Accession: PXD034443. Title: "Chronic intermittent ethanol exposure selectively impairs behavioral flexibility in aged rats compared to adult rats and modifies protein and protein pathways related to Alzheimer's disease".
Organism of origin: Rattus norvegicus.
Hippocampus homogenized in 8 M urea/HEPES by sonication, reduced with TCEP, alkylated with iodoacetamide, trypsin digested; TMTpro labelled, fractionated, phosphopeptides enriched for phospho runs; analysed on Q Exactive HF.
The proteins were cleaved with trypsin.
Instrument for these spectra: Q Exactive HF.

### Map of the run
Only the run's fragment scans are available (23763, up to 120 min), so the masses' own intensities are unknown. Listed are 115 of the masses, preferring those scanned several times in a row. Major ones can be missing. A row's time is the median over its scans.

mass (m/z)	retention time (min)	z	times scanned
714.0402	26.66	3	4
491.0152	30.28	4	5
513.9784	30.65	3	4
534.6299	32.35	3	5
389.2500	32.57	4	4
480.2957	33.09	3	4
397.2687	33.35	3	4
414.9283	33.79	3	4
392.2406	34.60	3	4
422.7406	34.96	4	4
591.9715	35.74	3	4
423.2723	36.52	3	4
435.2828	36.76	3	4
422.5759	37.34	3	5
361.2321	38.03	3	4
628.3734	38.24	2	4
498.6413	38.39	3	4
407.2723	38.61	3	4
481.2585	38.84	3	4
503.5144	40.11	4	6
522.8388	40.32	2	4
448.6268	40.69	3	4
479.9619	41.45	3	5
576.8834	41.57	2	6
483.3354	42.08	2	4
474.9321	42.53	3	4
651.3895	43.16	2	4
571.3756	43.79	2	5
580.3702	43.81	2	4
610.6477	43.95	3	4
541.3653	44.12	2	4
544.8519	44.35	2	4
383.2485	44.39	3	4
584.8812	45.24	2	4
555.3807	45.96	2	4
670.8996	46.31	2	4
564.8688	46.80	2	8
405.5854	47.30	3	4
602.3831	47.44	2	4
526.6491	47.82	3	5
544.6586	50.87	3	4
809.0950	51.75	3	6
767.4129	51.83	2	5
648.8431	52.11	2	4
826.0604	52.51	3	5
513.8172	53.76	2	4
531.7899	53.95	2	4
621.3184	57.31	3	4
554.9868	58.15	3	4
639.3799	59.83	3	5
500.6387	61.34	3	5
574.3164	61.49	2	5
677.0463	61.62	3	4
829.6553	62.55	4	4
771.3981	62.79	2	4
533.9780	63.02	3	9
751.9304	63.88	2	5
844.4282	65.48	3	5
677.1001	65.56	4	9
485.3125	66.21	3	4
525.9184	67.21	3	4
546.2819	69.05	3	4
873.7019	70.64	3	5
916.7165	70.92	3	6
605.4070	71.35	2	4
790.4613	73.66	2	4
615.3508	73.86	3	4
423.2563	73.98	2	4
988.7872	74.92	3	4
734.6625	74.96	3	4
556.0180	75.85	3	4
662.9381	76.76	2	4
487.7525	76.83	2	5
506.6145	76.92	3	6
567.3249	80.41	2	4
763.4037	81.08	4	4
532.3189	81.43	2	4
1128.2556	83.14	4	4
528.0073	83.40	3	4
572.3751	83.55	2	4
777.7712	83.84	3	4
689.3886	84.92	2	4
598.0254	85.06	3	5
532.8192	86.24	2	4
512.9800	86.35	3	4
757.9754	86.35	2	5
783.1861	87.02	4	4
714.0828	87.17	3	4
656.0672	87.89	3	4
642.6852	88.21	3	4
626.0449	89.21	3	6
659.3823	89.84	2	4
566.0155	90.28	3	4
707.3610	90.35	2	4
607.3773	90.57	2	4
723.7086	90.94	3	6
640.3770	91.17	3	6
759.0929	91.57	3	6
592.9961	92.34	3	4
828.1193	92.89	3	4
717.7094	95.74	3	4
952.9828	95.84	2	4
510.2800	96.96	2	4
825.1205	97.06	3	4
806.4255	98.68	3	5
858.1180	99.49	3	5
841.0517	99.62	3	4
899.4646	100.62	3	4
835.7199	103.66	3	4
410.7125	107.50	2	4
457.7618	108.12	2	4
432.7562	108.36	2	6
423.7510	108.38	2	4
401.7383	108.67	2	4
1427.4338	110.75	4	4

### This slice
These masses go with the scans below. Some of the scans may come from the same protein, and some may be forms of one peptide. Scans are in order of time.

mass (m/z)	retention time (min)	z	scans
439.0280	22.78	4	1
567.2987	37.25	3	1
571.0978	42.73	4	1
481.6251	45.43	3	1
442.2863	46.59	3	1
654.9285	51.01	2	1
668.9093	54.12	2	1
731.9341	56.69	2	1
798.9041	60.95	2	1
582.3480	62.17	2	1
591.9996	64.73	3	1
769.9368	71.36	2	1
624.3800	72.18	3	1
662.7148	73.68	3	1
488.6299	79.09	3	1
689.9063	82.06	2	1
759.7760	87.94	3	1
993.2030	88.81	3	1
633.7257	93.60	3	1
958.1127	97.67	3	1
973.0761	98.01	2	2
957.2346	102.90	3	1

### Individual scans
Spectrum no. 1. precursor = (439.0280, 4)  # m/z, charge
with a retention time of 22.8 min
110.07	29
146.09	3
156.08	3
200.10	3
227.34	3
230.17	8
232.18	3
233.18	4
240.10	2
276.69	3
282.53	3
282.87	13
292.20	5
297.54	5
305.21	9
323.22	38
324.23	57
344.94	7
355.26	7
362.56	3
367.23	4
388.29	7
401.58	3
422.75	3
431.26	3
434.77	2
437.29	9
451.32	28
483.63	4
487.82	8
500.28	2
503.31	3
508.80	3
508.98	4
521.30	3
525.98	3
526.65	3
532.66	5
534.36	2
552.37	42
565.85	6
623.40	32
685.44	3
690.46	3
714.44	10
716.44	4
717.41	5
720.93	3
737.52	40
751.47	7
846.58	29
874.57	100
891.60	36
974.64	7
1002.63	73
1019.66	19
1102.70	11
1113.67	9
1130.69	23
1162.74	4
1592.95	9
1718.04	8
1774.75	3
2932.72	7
Candidate peptides:
  (+304.21)-K(+304.21)HQQATK(+304.21) [99%]
Protein: Ubiquitin carboxyl-terminal hydrolase 4 (Usp4, B2GUZ1)
Matched peaks: 110.07 is imm H, 200.10 is internal-QA, 276.69 is y2++, 292.20 is b2+++, 305.21 is whole tag, 367.23 is y4-H2O++, 431.26 is y5-H2O++, 434.77 is prec-NH3++++, 451.32 is y1, 500.28 is y6-NH3++, 508.80 is y6++, 534.36 is y2-H2O, 552.37 is y2, 565.85 is b4++, 623.40 is y3, 737.52 is b1, 751.47 is y4, 846.58 is a2, 874.57 is b2, 974.64 is a3, 1002.63 is b3, 1102.70 is a4, 1113.67 is b4-NH3, 1130.69 is b4

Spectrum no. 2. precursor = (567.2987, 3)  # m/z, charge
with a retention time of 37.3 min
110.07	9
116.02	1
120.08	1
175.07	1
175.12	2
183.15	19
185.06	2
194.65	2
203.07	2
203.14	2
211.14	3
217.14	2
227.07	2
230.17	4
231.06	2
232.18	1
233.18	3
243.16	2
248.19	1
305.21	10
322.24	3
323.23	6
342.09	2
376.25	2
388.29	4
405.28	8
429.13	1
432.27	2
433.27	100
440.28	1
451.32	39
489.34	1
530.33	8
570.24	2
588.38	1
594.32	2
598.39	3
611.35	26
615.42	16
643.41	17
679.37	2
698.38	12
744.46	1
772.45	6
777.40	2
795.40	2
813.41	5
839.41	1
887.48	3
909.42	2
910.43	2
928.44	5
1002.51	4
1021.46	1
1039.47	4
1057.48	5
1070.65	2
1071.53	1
Candidate peptides:
  (+304.21)-QPIEDDSC(+57.02)K(+304.21) [99%]
Protein: Voltage-gated delayed rectifier potassium channel KCNH1 (Kcnh1, Q63472)
Matched peaks: 175.07 is internal-DS-CO, 183.15 is internal-PI-CO, 185.06 is internal-DS-H2O, 203.07 is internal-DS, 211.14 is internal-PI, 231.06 is internal-DD, 305.21 is whole tag, 405.28 is a1, 433.27 is b1, 451.32 is y1, 530.33 is b2, 570.24 is internal-PIEDD, 594.32 is y2-NH3, 611.35 is y2, 615.42 is a3, 643.41 is b3, 698.38 is y3, 744.46 is a4, 772.45 is b4, 795.40 is y4-H2O, 813.41 is y4, 887.48 is b5, 910.43 is y5-H2O, 928.44 is y5, 1002.51 is b6, 1039.47 is y6-H2O, 1057.48 is y6, 1071.53 is b7-H2O

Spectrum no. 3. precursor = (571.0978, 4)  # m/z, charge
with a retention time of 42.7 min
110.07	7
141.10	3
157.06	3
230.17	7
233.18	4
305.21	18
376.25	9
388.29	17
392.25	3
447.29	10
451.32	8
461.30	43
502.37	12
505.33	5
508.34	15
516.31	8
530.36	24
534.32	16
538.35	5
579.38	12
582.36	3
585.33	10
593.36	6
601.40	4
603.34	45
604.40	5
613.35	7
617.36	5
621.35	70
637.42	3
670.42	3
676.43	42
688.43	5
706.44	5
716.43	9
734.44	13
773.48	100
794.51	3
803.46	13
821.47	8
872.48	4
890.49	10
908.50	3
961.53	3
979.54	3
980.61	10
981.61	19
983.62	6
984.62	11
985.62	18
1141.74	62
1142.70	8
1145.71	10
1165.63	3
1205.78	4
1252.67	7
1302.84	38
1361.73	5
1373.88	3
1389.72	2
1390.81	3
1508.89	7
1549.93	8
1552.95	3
Candidate peptides:
  (+304.21)-AASSISSAPK(+304.21)PPAGK(+304.21) [99%]
Protein: Microtubule-associated protein (Map4, A0A8I6ART8)
Matched peaks: 305.21 is whole tag, 376.25 is b1, 447.29 is b2, 451.32 is y1, 502.37 is internal-PK(+304.21)-CO, 508.34 is y2, 516.31 is b3-H2O, 530.36 is internal-PK(+304.21), 534.32 is b3, 579.38 is y3, 593.36 is a4, 601.40 is internal-APK(+304.21), 603.34 is b4-H2O, 621.35 is b4, 676.43 is y4, 688.43 is internal-SAPK(+304.21), 706.44 is a5, 716.43 is b5-H2O, 734.44 is b5, 773.48 is y5, 803.46 is b6-H2O, 821.47 is b6, 890.49 is b7-H2O, 908.50 is b7, 961.53 is b8-H2O, 979.54 is b8, 1205.78 is y6, 1302.84 is y7, 1373.88 is y8, 1508.89 is b10

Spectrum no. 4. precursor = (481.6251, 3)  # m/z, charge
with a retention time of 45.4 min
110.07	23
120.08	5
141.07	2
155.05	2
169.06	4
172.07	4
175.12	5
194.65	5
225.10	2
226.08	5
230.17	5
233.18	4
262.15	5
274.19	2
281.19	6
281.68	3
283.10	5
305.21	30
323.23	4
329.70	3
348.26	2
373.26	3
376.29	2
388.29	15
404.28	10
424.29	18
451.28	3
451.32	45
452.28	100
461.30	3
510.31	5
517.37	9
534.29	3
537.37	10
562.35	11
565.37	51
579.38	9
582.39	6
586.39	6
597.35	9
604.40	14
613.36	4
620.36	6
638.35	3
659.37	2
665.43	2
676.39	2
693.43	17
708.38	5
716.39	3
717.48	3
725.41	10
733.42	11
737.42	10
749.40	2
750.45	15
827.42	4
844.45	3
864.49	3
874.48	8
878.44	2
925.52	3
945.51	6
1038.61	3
Candidate peptides:
  (+304.21)-FIQGNQK(+304.21) [99%]
Protein: Unconventional myosin-Ib (Myo1b, Q05096)
Matched peaks: 120.08 is imm F, 172.07 is internal-GN, 281.68 is y2-NH3++, 305.21 is whole tag, 424.29 is a1, 451.32 is y1, 452.28 is b1, 537.37 is a2, 562.35 is y2-NH3, 565.37 is b2, 579.38 is y2, 665.43 is a3, 676.39 is b3-NH3, 693.43 is b3, 733.42 is b4-NH3, 750.45 is b4, 864.49 is b5
Looks chimeric with: (+304.21)-VLSIQSHVVR/3 at m/z 481.30, with 175.12 is y1, 274.19 is y2, 373.26 is y3, 510.31 is y4, 517.37 is b2, 597.35 is y5, 604.40 is b3, 717.48 is b4, 725.41 is y6, 925.52 is y8, 1038.61 is y9

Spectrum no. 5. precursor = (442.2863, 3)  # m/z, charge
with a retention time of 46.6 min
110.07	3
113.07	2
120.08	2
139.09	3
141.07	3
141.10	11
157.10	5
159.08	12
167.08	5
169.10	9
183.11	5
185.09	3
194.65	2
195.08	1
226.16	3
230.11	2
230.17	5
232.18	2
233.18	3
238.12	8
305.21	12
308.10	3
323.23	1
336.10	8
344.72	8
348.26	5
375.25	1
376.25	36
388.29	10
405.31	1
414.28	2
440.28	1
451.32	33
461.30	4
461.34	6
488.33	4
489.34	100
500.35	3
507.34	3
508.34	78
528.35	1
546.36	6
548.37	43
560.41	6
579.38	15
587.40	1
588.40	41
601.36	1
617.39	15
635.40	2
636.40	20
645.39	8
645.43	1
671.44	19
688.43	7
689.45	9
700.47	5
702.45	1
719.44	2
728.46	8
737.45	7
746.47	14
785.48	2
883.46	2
Candidate peptides:
  (+304.21)-ALVTGAGK(+304.21) [99%]
Protein: L-xylulose reductase (Dcxr, Q920P0)
Matched peaks: 141.07 is internal-TG-H2O, 159.08 is internal-TG, 226.16 is y1++, 230.11 is internal-TGA, 305.21 is whole tag, 348.26 is a1, 376.25 is b1, 451.32 is y1, 461.34 is a2, 489.34 is b2, 508.34 is y2, 560.41 is a3, 579.38 is y3, 588.40 is b3, 636.40 is y4, 671.44 is b4-H2O, 689.45 is b4, 719.44 is y5-H2O, 728.46 is b5-H2O, 737.45 is y5, 746.47 is b5

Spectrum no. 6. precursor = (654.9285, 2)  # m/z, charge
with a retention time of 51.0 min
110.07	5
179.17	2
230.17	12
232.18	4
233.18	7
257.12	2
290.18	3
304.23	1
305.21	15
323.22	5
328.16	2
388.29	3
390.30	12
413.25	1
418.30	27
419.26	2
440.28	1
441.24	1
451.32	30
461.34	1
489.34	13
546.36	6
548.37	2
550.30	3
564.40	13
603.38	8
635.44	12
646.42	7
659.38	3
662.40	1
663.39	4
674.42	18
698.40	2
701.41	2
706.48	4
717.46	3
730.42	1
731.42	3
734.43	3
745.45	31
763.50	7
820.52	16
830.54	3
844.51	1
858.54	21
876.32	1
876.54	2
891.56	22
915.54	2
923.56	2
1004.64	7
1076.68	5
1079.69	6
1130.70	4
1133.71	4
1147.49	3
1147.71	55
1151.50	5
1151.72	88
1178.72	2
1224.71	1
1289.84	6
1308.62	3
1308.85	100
Candidate peptides:
  (+304.21)-LAGGAAIK(+304.21) [99%]
Protein: Heterogeneous nuclear ribonucleoprotein D-like (Hnrnpdl, A0A0G2KAZ7)
Matched peaks: 257.12 is internal-AGGA, 305.21 is whole tag, 390.30 is a1, 418.30 is b1, 451.32 is y1, 461.34 is a2, 489.34 is b2, 546.36 is b3, 564.40 is y2, 603.38 is b4, 635.44 is y3, 646.42 is a5, 674.42 is b5, 706.48 is y4, 717.46 is a6, 745.45 is b6, 763.50 is y5, 820.52 is y6, 830.54 is a7, 858.54 is b7, 891.56 is y7, 1308.85 is prec

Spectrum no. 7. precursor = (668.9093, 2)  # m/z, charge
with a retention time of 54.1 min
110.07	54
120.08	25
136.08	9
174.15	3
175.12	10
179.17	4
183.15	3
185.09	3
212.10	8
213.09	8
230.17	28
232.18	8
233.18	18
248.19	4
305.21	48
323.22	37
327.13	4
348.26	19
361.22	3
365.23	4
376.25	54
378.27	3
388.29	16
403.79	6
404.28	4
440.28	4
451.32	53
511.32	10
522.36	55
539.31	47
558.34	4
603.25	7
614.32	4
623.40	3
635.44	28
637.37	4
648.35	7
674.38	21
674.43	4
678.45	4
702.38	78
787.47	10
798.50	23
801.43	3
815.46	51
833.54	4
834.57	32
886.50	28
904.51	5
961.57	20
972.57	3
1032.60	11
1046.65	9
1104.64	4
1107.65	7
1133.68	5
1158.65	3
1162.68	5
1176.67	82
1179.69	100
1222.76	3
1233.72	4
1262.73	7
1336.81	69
Candidate peptides: unidentified

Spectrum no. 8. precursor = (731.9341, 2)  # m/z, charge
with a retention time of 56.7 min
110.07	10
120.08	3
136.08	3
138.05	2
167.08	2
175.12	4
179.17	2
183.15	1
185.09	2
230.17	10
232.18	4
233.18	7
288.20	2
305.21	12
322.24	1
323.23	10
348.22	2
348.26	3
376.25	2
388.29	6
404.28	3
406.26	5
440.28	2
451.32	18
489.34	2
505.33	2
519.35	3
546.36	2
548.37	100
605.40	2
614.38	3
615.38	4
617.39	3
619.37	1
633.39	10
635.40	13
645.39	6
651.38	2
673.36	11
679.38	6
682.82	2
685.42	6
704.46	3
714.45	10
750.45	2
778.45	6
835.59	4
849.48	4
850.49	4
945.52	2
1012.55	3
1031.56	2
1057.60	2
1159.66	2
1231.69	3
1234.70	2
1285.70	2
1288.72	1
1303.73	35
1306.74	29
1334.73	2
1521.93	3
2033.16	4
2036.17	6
Candidate peptides:
  (+304.21)-TLC(+57.02)VAYK(+304.21) [90%]
Protein: Phospholipid-transporting ATPase (Atp11a, D4A7K5)
Matched peaks: 136.08 is imm Y, 305.21 is whole tag, 406.26 is b1, 451.32 is y1, 519.35 is b2, 614.38 is y2, 651.38 is a3, 679.38 is b3, 685.42 is y3, 750.45 is a4, 778.45 is b4, 849.48 is b5, 1012.55 is b6, 1057.60 is y6

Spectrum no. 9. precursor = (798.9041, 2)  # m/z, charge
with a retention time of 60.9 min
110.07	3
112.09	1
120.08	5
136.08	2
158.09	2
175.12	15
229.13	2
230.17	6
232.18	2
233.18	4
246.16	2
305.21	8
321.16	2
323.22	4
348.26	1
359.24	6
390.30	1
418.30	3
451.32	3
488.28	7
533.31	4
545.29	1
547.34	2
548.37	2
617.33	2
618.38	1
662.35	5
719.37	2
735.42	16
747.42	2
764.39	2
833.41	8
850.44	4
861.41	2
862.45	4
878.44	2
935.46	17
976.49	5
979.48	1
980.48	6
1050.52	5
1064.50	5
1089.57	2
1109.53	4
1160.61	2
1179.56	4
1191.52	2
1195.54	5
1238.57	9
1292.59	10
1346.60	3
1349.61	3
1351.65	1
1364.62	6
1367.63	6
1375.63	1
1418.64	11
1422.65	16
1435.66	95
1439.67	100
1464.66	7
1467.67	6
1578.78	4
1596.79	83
Candidate peptides:
  (+304.21)-PMEGNFEEIAR [99%]
Protein: DNA damage-binding protein 1 (Ddb1, Q9ESW0)
Matched peaks: 112.09 is imm R-NH3, 120.08 is imm F, 158.09 is y1-NH3, 175.12 is y1, 229.13 is y2-NH3, 246.16 is y2, 305.21 is whole tag, 359.24 is y3, 488.28 is y4, 533.31 is b2, 617.33 is y5, 662.35 is b3, 719.37 is b4, 764.39 is y6, 833.41 is b5, 861.41 is y7-NH3, 878.44 is y7, 935.46 is y8, 980.48 is b6, 1064.50 is y9, 1109.53 is b7, 1195.54 is y10, 1238.57 is b8, 1351.65 is b9, 1596.79 is prec

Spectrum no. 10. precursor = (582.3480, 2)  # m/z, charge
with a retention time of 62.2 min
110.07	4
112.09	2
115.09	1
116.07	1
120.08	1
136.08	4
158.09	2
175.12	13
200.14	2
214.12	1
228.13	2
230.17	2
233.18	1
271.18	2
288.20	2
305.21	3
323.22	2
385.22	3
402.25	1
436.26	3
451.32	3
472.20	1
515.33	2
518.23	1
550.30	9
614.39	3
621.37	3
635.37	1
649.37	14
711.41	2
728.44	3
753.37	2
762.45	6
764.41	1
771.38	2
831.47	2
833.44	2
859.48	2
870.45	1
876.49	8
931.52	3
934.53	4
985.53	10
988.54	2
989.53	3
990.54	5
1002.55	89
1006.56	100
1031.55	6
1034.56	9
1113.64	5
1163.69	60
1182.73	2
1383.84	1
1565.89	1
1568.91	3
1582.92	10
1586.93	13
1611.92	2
Candidate peptides:
  (+304.21)-MNVLNIR [99%]
Protein: Beta-galactosidase (Glb1, A6I3N5)
Matched peaks: 112.09 is imm R-NH3, 158.09 is y1-NH3, 175.12 is y1, 271.18 is y2-NH3, 288.20 is y2, 305.21 is whole tag, 385.22 is y3-NH3, 402.25 is y3, 436.26 is b1, 515.33 is y4, 550.30 is b2, 614.39 is y5, 621.37 is a3, 649.37 is b3, 711.41 is y6-NH3, 728.44 is y6, 762.45 is b4, 876.49 is b5, 1163.69 is prec

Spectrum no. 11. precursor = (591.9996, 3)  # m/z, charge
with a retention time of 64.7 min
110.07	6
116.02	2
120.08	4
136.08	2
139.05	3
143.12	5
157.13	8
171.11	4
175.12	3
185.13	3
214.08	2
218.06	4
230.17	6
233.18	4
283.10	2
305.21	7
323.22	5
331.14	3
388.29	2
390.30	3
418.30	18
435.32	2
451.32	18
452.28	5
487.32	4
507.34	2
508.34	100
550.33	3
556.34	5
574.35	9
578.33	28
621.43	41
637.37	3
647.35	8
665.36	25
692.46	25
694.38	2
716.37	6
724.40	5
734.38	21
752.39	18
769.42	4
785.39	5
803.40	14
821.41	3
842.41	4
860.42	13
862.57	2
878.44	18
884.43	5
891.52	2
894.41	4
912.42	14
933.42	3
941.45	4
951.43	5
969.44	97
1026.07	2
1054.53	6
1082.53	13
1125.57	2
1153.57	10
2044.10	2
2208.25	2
Candidate peptides:
  (+304.21)-LC(+57.02)SSC(+57.02)GLALGK(+304.21) [99%]
Protein: LIM and calponin homology domains 1 (Limch1, A0A8I5XVC5)
Matched peaks: 143.12 is internal-GL-CO, 157.13 is internal-LA-CO, 171.11 is internal-GL, 185.13 is internal-LA, 218.06 is internal-C(+57.02)G, 305.21 is whole tag, 331.14 is internal-C(+57.02)GL, 390.30 is a1, 418.30 is b1, 451.32 is y1, 508.34 is y2, 550.33 is a2, 578.33 is b2, 621.43 is y3, 637.37 is a3, 647.35 is b3-H2O, 665.36 is b3, 692.46 is y4, 724.40 is a4, 734.38 is b4-H2O, 752.39 is b4, 862.57 is y6, 884.43 is a5, 894.41 is b5-H2O, 912.42 is b5, 941.45 is a6, 951.43 is b6-H2O, 969.44 is b6, 1054.53 is a7, 1082.53 is b7, 1125.57 is a8, 1153.57 is b8

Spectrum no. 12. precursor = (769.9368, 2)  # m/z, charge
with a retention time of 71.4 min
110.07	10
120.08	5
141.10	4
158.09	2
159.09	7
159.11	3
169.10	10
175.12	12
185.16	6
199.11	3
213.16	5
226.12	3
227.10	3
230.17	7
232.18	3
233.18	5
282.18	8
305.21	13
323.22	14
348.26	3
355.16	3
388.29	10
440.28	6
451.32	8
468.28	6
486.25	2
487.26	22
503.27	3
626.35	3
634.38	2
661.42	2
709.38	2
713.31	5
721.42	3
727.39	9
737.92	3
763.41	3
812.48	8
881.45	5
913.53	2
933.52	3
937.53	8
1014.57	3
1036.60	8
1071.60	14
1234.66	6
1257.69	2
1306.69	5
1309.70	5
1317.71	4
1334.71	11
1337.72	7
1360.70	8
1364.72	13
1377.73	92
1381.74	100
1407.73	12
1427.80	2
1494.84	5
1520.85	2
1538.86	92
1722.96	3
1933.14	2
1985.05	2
Candidate peptides:
  (+304.21)-YGTTPLVWAAR [90%]
Protein: Kinase D-interacting substrate of 220 kDa (Kidins220, Q9EQG6)
Matched peaks: 158.09 is y1-NH3, 159.09 is imm W, 175.12 is y1, 305.21 is whole tag, 440.28 is a1, 468.28 is b1, 486.25 is y4-NH3, 503.27 is y4, 626.35 is b3, 709.38 is b4-H2O, 727.39 is b4, 812.48 is y7, 913.53 is y8, 937.53 is b6, 1014.57 is y9, 1036.60 is b7, 1071.60 is y10, 1538.86 is prec

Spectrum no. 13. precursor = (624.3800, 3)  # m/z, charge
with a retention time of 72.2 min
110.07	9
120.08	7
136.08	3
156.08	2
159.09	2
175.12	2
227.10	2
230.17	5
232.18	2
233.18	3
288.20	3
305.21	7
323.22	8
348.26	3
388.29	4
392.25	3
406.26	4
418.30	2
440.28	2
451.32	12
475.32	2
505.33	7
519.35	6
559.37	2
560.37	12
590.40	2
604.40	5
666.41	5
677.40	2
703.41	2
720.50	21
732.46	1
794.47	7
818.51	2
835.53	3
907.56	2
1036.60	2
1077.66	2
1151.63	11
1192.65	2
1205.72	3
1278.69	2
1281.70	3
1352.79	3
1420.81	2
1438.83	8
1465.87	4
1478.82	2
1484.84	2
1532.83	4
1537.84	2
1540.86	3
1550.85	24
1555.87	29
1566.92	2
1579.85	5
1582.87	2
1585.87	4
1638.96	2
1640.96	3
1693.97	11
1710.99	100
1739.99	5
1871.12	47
Candidate peptides:
  (+304.21)-TLFQLEDLRK(+304.21) [99%]
Protein: Unconventional myosin-Ib (Myo1b, Q05096)
Matched peaks: 120.08 is imm F, 305.21 is whole tag, 406.26 is b1, 451.32 is y1, 519.35 is b2, 590.40 is y2-NH3, 666.41 is b3, 720.50 is y3, 794.47 is b4, 818.51 is y4-NH3, 835.53 is y4, 907.56 is b5, 1036.60 is b6, 1077.66 is y6, 1151.63 is b7, 1205.72 is y7, 1352.79 is y8, 1420.81 is b9, 1465.87 is y9, 1871.12 is prec

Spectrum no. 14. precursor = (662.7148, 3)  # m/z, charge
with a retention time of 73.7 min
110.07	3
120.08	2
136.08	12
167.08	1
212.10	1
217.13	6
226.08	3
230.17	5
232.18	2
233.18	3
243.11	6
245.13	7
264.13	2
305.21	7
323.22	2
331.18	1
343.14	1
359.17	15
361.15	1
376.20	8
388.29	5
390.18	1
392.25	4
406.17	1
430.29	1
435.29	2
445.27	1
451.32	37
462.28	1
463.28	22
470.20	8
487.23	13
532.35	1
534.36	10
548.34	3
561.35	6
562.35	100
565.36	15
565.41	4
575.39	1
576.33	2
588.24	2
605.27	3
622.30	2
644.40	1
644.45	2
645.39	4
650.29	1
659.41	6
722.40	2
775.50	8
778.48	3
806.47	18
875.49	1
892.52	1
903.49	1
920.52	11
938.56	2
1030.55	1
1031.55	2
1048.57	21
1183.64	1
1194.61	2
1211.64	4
Candidate peptides:
  (+304.21)-SAVPFNQYLPNK(+304.21) [99%]
Protein: LIM and calponin homology domains 1 (Limch1, A0A8I5XVC5)
Matched peaks: 120.08 is imm F, 136.08 is imm Y, 212.10 is internal-PN, 217.13 is internal-PF-CO, 243.11 is internal-NQ, 245.13 is internal-PF, 305.21 is whole tag, 359.17 is internal-PFN, 390.18 is internal-FNQ, 392.25 is b1, 406.17 is internal-NQY, 435.29 is a2, 445.27 is b2-H2O, 451.32 is y1, 463.28 is b2, 487.23 is internal-PFNQ, 534.36 is a3, 548.34 is y2-NH3, 562.35 is b3, 565.36 is y2, 644.40 is y3-H2O, 645.39 is y3-NH3, 650.29 is internal-PFNQY, 659.41 is b4, 775.50 is y4, 778.48 is a5, 806.47 is b5, 892.52 is a6, 903.49 is b6-NH3, 920.52 is b6, 938.56 is y5, 1031.55 is b7-NH3, 1048.57 is b7, 1183.64 is a8, 1194.61 is b8-NH3, 1211.64 is b8

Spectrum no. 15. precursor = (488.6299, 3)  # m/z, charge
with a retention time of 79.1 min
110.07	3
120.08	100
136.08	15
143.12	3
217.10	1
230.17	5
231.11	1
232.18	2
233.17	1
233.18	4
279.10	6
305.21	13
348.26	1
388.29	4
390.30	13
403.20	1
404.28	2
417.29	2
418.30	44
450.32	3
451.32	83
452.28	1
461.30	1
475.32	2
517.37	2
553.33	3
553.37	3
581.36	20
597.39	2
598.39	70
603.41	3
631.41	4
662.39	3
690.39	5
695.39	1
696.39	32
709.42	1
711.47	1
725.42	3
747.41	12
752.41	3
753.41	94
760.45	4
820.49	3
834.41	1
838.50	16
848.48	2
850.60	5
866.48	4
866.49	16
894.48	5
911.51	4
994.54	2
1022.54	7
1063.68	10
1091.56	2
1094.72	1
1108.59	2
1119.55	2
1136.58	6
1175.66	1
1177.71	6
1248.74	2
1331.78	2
Candidate peptides:
  (+304.21)-LYDGLFK(+304.21) [99%]
Protein: DNA damage-binding protein 1 (Ddb1, Q9ESW0)
Matched peaks: 120.08 is imm F, 136.08 is imm Y, 279.10 is internal-YD, 305.21 is whole tag, 390.30 is a1, 418.30 is b1, 451.32 is y1, 553.37 is a2, 581.36 is b2, 598.39 is y2, 696.39 is b3, 711.47 is y3, 725.42 is a4, 753.41 is b4, 838.50 is a5, 848.48 is b5-H2O, 866.49 is b5

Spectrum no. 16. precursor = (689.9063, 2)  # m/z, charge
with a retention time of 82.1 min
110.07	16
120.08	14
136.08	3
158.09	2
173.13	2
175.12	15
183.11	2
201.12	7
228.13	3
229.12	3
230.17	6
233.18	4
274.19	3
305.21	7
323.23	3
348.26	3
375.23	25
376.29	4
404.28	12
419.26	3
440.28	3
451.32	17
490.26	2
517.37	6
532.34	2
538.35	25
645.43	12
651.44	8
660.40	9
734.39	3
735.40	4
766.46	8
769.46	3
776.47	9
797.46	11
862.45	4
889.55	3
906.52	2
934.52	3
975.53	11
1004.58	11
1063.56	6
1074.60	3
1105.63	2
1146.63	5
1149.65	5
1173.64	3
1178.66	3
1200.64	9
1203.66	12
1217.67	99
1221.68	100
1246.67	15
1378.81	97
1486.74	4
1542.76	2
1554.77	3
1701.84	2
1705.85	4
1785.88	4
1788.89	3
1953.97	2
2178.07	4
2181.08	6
Candidate peptides:
  (+304.21)-VLQMLDTVR [99%]
Protein: Kinase D-interacting substrate of 220 kDa (Kidins220, Q9EQG6)
Matched peaks: 158.09 is y1-NH3, 175.12 is y1, 274.19 is y2, 305.21 is whole tag, 375.23 is y3, 376.29 is a1, 404.28 is b1, 490.26 is y4, 517.37 is b2, 645.43 is b3, 734.39 is y6, 776.47 is b4, 862.45 is y7, 889.55 is b5, 975.53 is y8, 1004.58 is b6, 1105.63 is b7, 1378.81 is prec

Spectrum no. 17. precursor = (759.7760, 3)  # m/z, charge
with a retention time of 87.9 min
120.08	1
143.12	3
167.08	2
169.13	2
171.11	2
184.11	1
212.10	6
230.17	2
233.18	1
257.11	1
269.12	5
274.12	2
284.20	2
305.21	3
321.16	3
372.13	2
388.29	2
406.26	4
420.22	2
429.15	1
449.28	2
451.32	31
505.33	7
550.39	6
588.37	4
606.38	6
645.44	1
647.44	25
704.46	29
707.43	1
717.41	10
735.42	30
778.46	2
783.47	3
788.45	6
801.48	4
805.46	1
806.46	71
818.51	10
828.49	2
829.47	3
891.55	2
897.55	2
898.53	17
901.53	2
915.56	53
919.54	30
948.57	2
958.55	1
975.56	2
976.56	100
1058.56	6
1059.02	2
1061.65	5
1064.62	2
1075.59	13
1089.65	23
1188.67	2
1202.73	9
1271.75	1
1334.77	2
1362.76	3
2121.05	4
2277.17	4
Candidate peptides:
  (+304.21)-TVTEALGILC(+57.02)PNGPVK(+304.21) [99%]
Protein: Beta-galactosidase (Glb1, A6I3N5)
Matched peaks: 143.12 is internal-LG-CO, 171.11 is internal-LG, 184.11 is internal-PN-CO, 212.10 is internal-PN, 269.12 is internal-PNG, 274.12 is internal-LC(+57.02), 284.20 is internal-LGI, 305.21 is whole tag, 372.13 is internal-C(+57.02)PN, 406.26 is b1, 429.15 is internal-C(+57.02)PNG, 451.32 is y1, 505.33 is b2, 550.39 is y2, 588.37 is b3-H2O, 606.38 is b3, 647.44 is y3, 704.46 is y4, 707.43 is a4, 717.41 is b4-H2O, 735.42 is b4, 778.46 is a5, 788.45 is b5-H2O, 801.48 is y5-NH3, 806.46 is b5, 818.51 is y5, 891.55 is a6, 898.53 is y6-NH3, 901.53 is b6-H2O, 915.56 is y6, 919.54 is b6, 948.57 is a7, 958.55 is b7-H2O, 976.56 is b7, 1058.56 is y7-NH3, 1061.65 is a8, 1075.59 is y7, 1089.65 is b8, 1188.67 is y8, 1202.73 is b9, 1334.77 is a10, 1362.76 is b10

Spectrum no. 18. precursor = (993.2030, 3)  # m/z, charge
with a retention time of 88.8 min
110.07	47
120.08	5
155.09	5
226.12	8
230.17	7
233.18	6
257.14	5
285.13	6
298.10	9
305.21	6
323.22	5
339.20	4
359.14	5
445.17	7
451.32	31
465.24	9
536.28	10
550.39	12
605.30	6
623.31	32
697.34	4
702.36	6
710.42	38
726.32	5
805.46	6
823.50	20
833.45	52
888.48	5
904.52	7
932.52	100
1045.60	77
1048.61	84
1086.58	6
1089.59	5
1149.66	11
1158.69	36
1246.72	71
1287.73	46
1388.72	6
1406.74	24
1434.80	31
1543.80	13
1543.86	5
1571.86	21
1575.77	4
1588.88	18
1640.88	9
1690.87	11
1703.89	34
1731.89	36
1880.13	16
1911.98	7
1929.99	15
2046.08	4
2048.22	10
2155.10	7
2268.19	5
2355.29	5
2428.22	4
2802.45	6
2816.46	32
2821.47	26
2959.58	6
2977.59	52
Candidate peptides:
  (+304.21)-C(+57.02)ASPLVLLEFHC(+57.02)PTPQIC(+57.02)VK(+304.21) [99%]
Protein: Choline transporter-like protein 2 (Slc44a2, B4F795)
Matched peaks: 110.07 is imm H, 120.08 is imm F, 226.12 is internal-PQ, 257.14 is internal-FH-CO, 285.13 is internal-FH, 298.10 is internal-HC(+57.02), 305.21 is whole tag, 339.20 is internal-PQI, 359.14 is internal-C(+57.02)PT, 445.17 is internal-FHC(+57.02), 451.32 is y1, 465.24 is b1, 536.28 is b2, 550.39 is y2, 605.30 is b3-H2O, 623.31 is b3, 697.34 is internal-PTPQIC(+57.02), 702.36 is b4-H2O, 710.42 is y3, 805.46 is a5, 823.50 is y4, 833.45 is b5, 904.52 is a6, 932.52 is b6, 1045.60 is b7, 1048.61 is y6, 1149.66 is y7, 1158.69 is b8, 1246.72 is y8, 1287.73 is b9, 1406.74 is y9, 1434.80 is b10, 1543.80 is y10, 1543.86 is a11, 1571.86 is b11, 1690.87 is y11, 1703.89 is a12, 1731.89 is b12, 1911.98 is b14-H2O, 1929.99 is b14, 2046.08 is y14, 2155.10 is b16, 2268.19 is b17, 2355.29 is y17, 2428.22 is b18, 2977.59 is prec

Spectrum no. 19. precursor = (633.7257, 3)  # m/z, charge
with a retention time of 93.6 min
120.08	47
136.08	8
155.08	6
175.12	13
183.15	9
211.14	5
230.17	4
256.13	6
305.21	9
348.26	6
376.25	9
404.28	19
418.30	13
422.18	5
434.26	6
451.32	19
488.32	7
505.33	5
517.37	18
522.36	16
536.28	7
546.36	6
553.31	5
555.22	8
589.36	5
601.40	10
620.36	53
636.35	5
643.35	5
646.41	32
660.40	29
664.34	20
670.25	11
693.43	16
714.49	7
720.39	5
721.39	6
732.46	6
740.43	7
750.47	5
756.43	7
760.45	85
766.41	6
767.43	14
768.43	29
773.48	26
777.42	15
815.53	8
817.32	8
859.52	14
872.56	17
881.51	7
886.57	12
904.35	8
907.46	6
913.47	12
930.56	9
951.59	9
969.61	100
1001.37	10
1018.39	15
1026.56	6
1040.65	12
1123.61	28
Candidate peptides:
  (+304.21)-VLENVAPGTLLLTVR [99%]
Protein: Protocadherin gamma a8 (Pcdhga8, I6LBX5)
Matched peaks: 175.12 is y1, 256.13 is internal-PGT, 305.21 is whole tag, 404.28 is b1, 488.32 is y4, 517.37 is b2, 601.40 is y5, 646.41 is b3, 714.49 is y6, 732.46 is a4, 760.45 is b4, 815.53 is y7, 859.52 is b5, 872.56 is y8, 930.56 is b6, 951.59 is y9-H2O, 969.61 is y9, 1040.65 is y10

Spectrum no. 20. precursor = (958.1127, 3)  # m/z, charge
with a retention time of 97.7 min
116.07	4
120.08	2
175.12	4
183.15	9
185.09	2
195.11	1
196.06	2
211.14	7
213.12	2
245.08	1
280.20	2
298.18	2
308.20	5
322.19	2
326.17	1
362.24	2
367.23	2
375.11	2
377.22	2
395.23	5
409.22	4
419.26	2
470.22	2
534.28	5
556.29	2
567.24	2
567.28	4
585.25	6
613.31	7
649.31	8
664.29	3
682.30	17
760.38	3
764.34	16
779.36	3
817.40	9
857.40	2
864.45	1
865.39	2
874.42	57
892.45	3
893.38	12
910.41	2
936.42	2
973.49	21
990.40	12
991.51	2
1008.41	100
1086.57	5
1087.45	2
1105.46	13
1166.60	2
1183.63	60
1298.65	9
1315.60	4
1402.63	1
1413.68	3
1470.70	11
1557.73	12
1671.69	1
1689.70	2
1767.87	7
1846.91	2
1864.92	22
Candidate peptides:
  (+304.21)-GGDDDEDPPLSGDDPLVGGFGFSFR [99%]
Protein: Adenylate cyclase type 5 (Adcy5, Q04400)
Matched peaks: 120.08 is imm F, 175.12 is y1, 183.15 is internal-PL-CO, 195.11 is internal-PP, 211.14 is internal-PL, 245.08 is internal-DE, 298.18 is internal-PLS, 308.20 is internal-PPL, 322.19 is y2, 326.17 is internal-DPL, 362.24 is b1, 367.23 is internal-PLVG, 375.11 is internal-SGDD, 395.23 is internal-PPLS, 409.22 is y3, 419.26 is b2, 470.22 is internal-PLSGD, 534.28 is b3, 556.29 is y4, 567.28 is internal-PPLSGD, 585.25 is internal-PLSGDD, 613.31 is y5, 649.31 is b4, 760.38 is y6, 764.34 is b5, 817.40 is y7, 857.40 is y8-NH3, 865.39 is a6, 874.42 is y8, 893.38 is b6, 973.49 is y9, 990.40 is b7-H2O, 1008.41 is b7, 1086.57 is y10, 1087.45 is b8-H2O, 1105.46 is b8, 1166.60 is y11-NH3, 1183.63 is y11, 1298.65 is y12, 1315.60 is b10, 1402.63 is b11, 1413.68 is y13, 1470.70 is y14, 1557.73 is y15, 1671.69 is b14-H2O, 1689.70 is b14, 1767.87 is y17, 1846.91 is y18-H2O, 1864.92 is y18

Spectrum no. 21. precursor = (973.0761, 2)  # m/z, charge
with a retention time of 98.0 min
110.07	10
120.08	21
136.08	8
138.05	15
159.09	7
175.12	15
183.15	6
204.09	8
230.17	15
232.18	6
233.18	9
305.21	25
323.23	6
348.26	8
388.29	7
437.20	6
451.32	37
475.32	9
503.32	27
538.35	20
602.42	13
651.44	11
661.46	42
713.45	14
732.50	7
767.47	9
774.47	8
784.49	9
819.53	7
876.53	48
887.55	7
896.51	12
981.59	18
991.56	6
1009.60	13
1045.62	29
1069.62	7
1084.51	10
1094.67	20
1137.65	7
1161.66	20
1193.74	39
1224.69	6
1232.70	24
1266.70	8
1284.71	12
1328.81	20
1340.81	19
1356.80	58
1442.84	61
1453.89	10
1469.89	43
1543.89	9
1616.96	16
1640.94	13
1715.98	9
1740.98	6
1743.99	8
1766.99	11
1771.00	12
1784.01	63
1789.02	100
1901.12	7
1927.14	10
Candidate peptides:
  (+304.21)-PTPIAGLDNTILFLR [99%]
Protein: LIM and calponin homology domains 1 (Limch1, A0A8I5XVC5)
Matched peaks: 120.08 is imm F, 175.12 is y1, 305.21 is whole tag, 475.32 is a2, 503.32 is b2, 713.45 is b4, 784.49 is b5, 876.53 is y7, 991.56 is y8, 1069.62 is b8, 1161.66 is y10, 1232.70 is y11, 1266.70 is b10-H2O, 1284.71 is b10, 1442.84 is y13, 1543.89 is y14

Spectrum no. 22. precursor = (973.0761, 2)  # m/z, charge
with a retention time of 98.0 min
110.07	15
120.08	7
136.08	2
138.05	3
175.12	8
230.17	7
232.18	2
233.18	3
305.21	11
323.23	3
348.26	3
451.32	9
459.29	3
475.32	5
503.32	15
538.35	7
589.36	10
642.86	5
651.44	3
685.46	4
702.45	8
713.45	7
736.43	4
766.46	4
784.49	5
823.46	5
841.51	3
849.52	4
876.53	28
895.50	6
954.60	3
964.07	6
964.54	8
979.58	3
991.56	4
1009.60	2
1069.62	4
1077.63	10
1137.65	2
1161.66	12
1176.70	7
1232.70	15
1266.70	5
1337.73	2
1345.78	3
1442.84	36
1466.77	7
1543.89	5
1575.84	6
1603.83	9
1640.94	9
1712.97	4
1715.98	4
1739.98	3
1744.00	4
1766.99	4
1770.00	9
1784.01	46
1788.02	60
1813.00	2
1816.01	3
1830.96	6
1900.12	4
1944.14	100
The same precursor as scan 21 and at about the same time. The peaks in common include that scan's b8, y1, y7, y8, y10, y11, y13 and y14.
Candidate peptides:
  (+304.21)-PTPIAGLDNTILFLR [99%]
Protein: LIM and calponin homology domains 1 (Limch1, A0A8I5XVC5)
Matched peaks: 120.08 is imm F, 175.12 is y1, 305.21 is whole tag, 475.32 is a2, 503.32 is b2, 685.46 is a4, 713.45 is b4, 784.49 is b5, 841.51 is b6, 876.53 is y7, 954.60 is b7, 964.07 is prec-H2O++, 991.56 is y8, 1069.62 is b8, 1161.66 is y10, 1232.70 is y11, 1266.70 is b10-H2O, 1345.78 is y12, 1442.84 is y13, 1543.89 is y14

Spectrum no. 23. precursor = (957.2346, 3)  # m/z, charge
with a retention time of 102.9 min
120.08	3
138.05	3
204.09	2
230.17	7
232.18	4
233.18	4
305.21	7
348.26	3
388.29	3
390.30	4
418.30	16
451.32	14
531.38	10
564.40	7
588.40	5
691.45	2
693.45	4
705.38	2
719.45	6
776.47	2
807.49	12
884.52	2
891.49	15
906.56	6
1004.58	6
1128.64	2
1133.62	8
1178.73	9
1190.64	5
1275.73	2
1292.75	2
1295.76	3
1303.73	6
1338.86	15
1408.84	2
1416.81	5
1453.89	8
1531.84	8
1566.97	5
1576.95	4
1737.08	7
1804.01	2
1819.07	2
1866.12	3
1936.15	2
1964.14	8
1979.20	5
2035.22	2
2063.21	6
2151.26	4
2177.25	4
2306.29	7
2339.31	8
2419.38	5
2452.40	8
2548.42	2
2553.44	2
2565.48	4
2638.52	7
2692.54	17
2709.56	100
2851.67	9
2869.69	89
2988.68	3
Candidate peptides:
  (+304.21)-LLGMGDIEGLIDK(+304.21)VNELK(+304.21) [99%]
Protein: Signal recognition particle subunit SRP54 (Srp54, Q6AYB5)
Matched peaks: 305.21 is whole tag, 390.30 is a1, 418.30 is b1, 451.32 is y1, 531.38 is b2, 564.40 is y2, 588.40 is b3, 691.45 is a4, 693.45 is y3, 719.45 is b4, 776.47 is b5, 807.49 is y4, 891.49 is b6, 906.56 is y5, 1004.58 is b7, 1133.62 is b8, 1190.64 is b9, 1275.73 is a10, 1303.73 is b10, 1338.86 is y6, 1416.81 is b11, 1453.89 is y7, 1531.84 is b12, 1566.97 is y8, 1737.08 is y10, 1866.12 is y11, 1936.15 is a13, 1964.14 is b13, 1979.20 is y12, 2035.22 is a14, 2063.21 is b14, 2151.26 is y14, 2177.25 is b15, 2306.29 is b16, 2339.31 is y16, 2419.38 is b17, 2452.40 is y17, 2869.69 is prec

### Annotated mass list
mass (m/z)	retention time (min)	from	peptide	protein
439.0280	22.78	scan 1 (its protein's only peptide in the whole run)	(+304.21)-K(+304.21)HQQATK(+304.21)	Usp4 (rests on one peptide)
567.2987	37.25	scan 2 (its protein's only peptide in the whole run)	(+304.21)-QPIEDDSC(+57.02)K(+304.21)	Kcnh1 (rests on one peptide)
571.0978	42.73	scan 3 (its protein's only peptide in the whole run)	(+304.21)-AASSISSAPK(+304.21)PPAGK(+304.21)	Map4 (rests on one peptide)
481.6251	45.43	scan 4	(+304.21)-FIQGNQK(+304.21)	Myo1b
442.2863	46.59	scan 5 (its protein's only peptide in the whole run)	(+304.21)-ALVTGAGK(+304.21)	Dcxr (rests on one peptide)
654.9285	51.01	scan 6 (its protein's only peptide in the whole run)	(+304.21)-LAGGAAIK(+304.21)	Hnrnpdl (rests on one peptide)
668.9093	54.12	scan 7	unassigned	-
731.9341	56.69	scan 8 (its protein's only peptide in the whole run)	(+304.21)-TLC(+57.02)VAYK(+304.21)	Atp11a (rests on one peptide)
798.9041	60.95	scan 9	(+304.21)-PMEGNFEEIAR	Ddb1
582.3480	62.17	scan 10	(+304.21)-MNVLNIR	Glb1
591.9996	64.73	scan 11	(+304.21)-LC(+57.02)SSC(+57.02)GLALGK(+304.21)	Limch1
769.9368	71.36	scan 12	(+304.21)-YGTTPLVWAAR	Kidins220
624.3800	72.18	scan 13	(+304.21)-TLFQLEDLRK(+304.21)	Myo1b
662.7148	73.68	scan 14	(+304.21)-SAVPFNQYLPNK(+304.21)	Limch1
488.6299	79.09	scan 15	(+304.21)-LYDGLFK(+304.21)	Ddb1
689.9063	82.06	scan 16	(+304.21)-VLQMLDTVR	Kidins220
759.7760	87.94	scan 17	(+304.21)-TVTEALGILC(+57.02)PNGPVK(+304.21)	Glb1
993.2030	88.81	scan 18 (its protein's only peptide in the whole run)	(+304.21)-C(+57.02)ASPLVLLEFHC(+57.02)PTPQIC(+57.02)VK(+304.21)	Slc44a2 (rests on one peptide)
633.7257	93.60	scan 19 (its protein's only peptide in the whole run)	(+304.21)-VLENVAPGTLLLTVR	Pcdhga8 (rests on one peptide)
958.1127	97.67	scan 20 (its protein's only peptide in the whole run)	(+304.21)-GGDDDEDPPLSGDDPLVGGFGFSFR	Adcy5 (rests on one peptide)
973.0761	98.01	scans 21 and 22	(+304.21)-PTPIAGLDNTILFLR	Limch1
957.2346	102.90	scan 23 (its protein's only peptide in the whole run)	(+304.21)-LLGMGDIEGLIDK(+304.21)VNELK(+304.21)	Srp54 (rests on one peptide)

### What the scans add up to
- Scans 4 and 13: 2 peptides of Unconventional myosin-Ib (Myo1b, Q05096). These scans cover residues 692-701 and 1110-1116 of its 1136 residues.
- Scans 9 and 15: 2 peptides of DNA damage-binding protein 1 (Ddb1, Q9ESW0). These scans cover residues 135-141 and 937-947 of its 1140 residues.
- Scans 10 and 17: 2 peptides of Beta-galactosidase (Glb1, A6I3N5). These scans cover residues 385-400 and 462-468 of its 647 residues.
- Scans 11, 14, 21 and 22: 3 peptides of LIM and calponin homology domains 1 (Limch1, A0A8I5XVC5). These scans cover residues 73-87, 262-273 and 1490-1500 of its 1561 residues.
- Scans 12 and 16: 2 peptides of Kinase D-interacting substrate of 220 kDa (Kidins220, Q9EQG6). These scans cover residues 169-179 and 784-792 of its 1762 residues.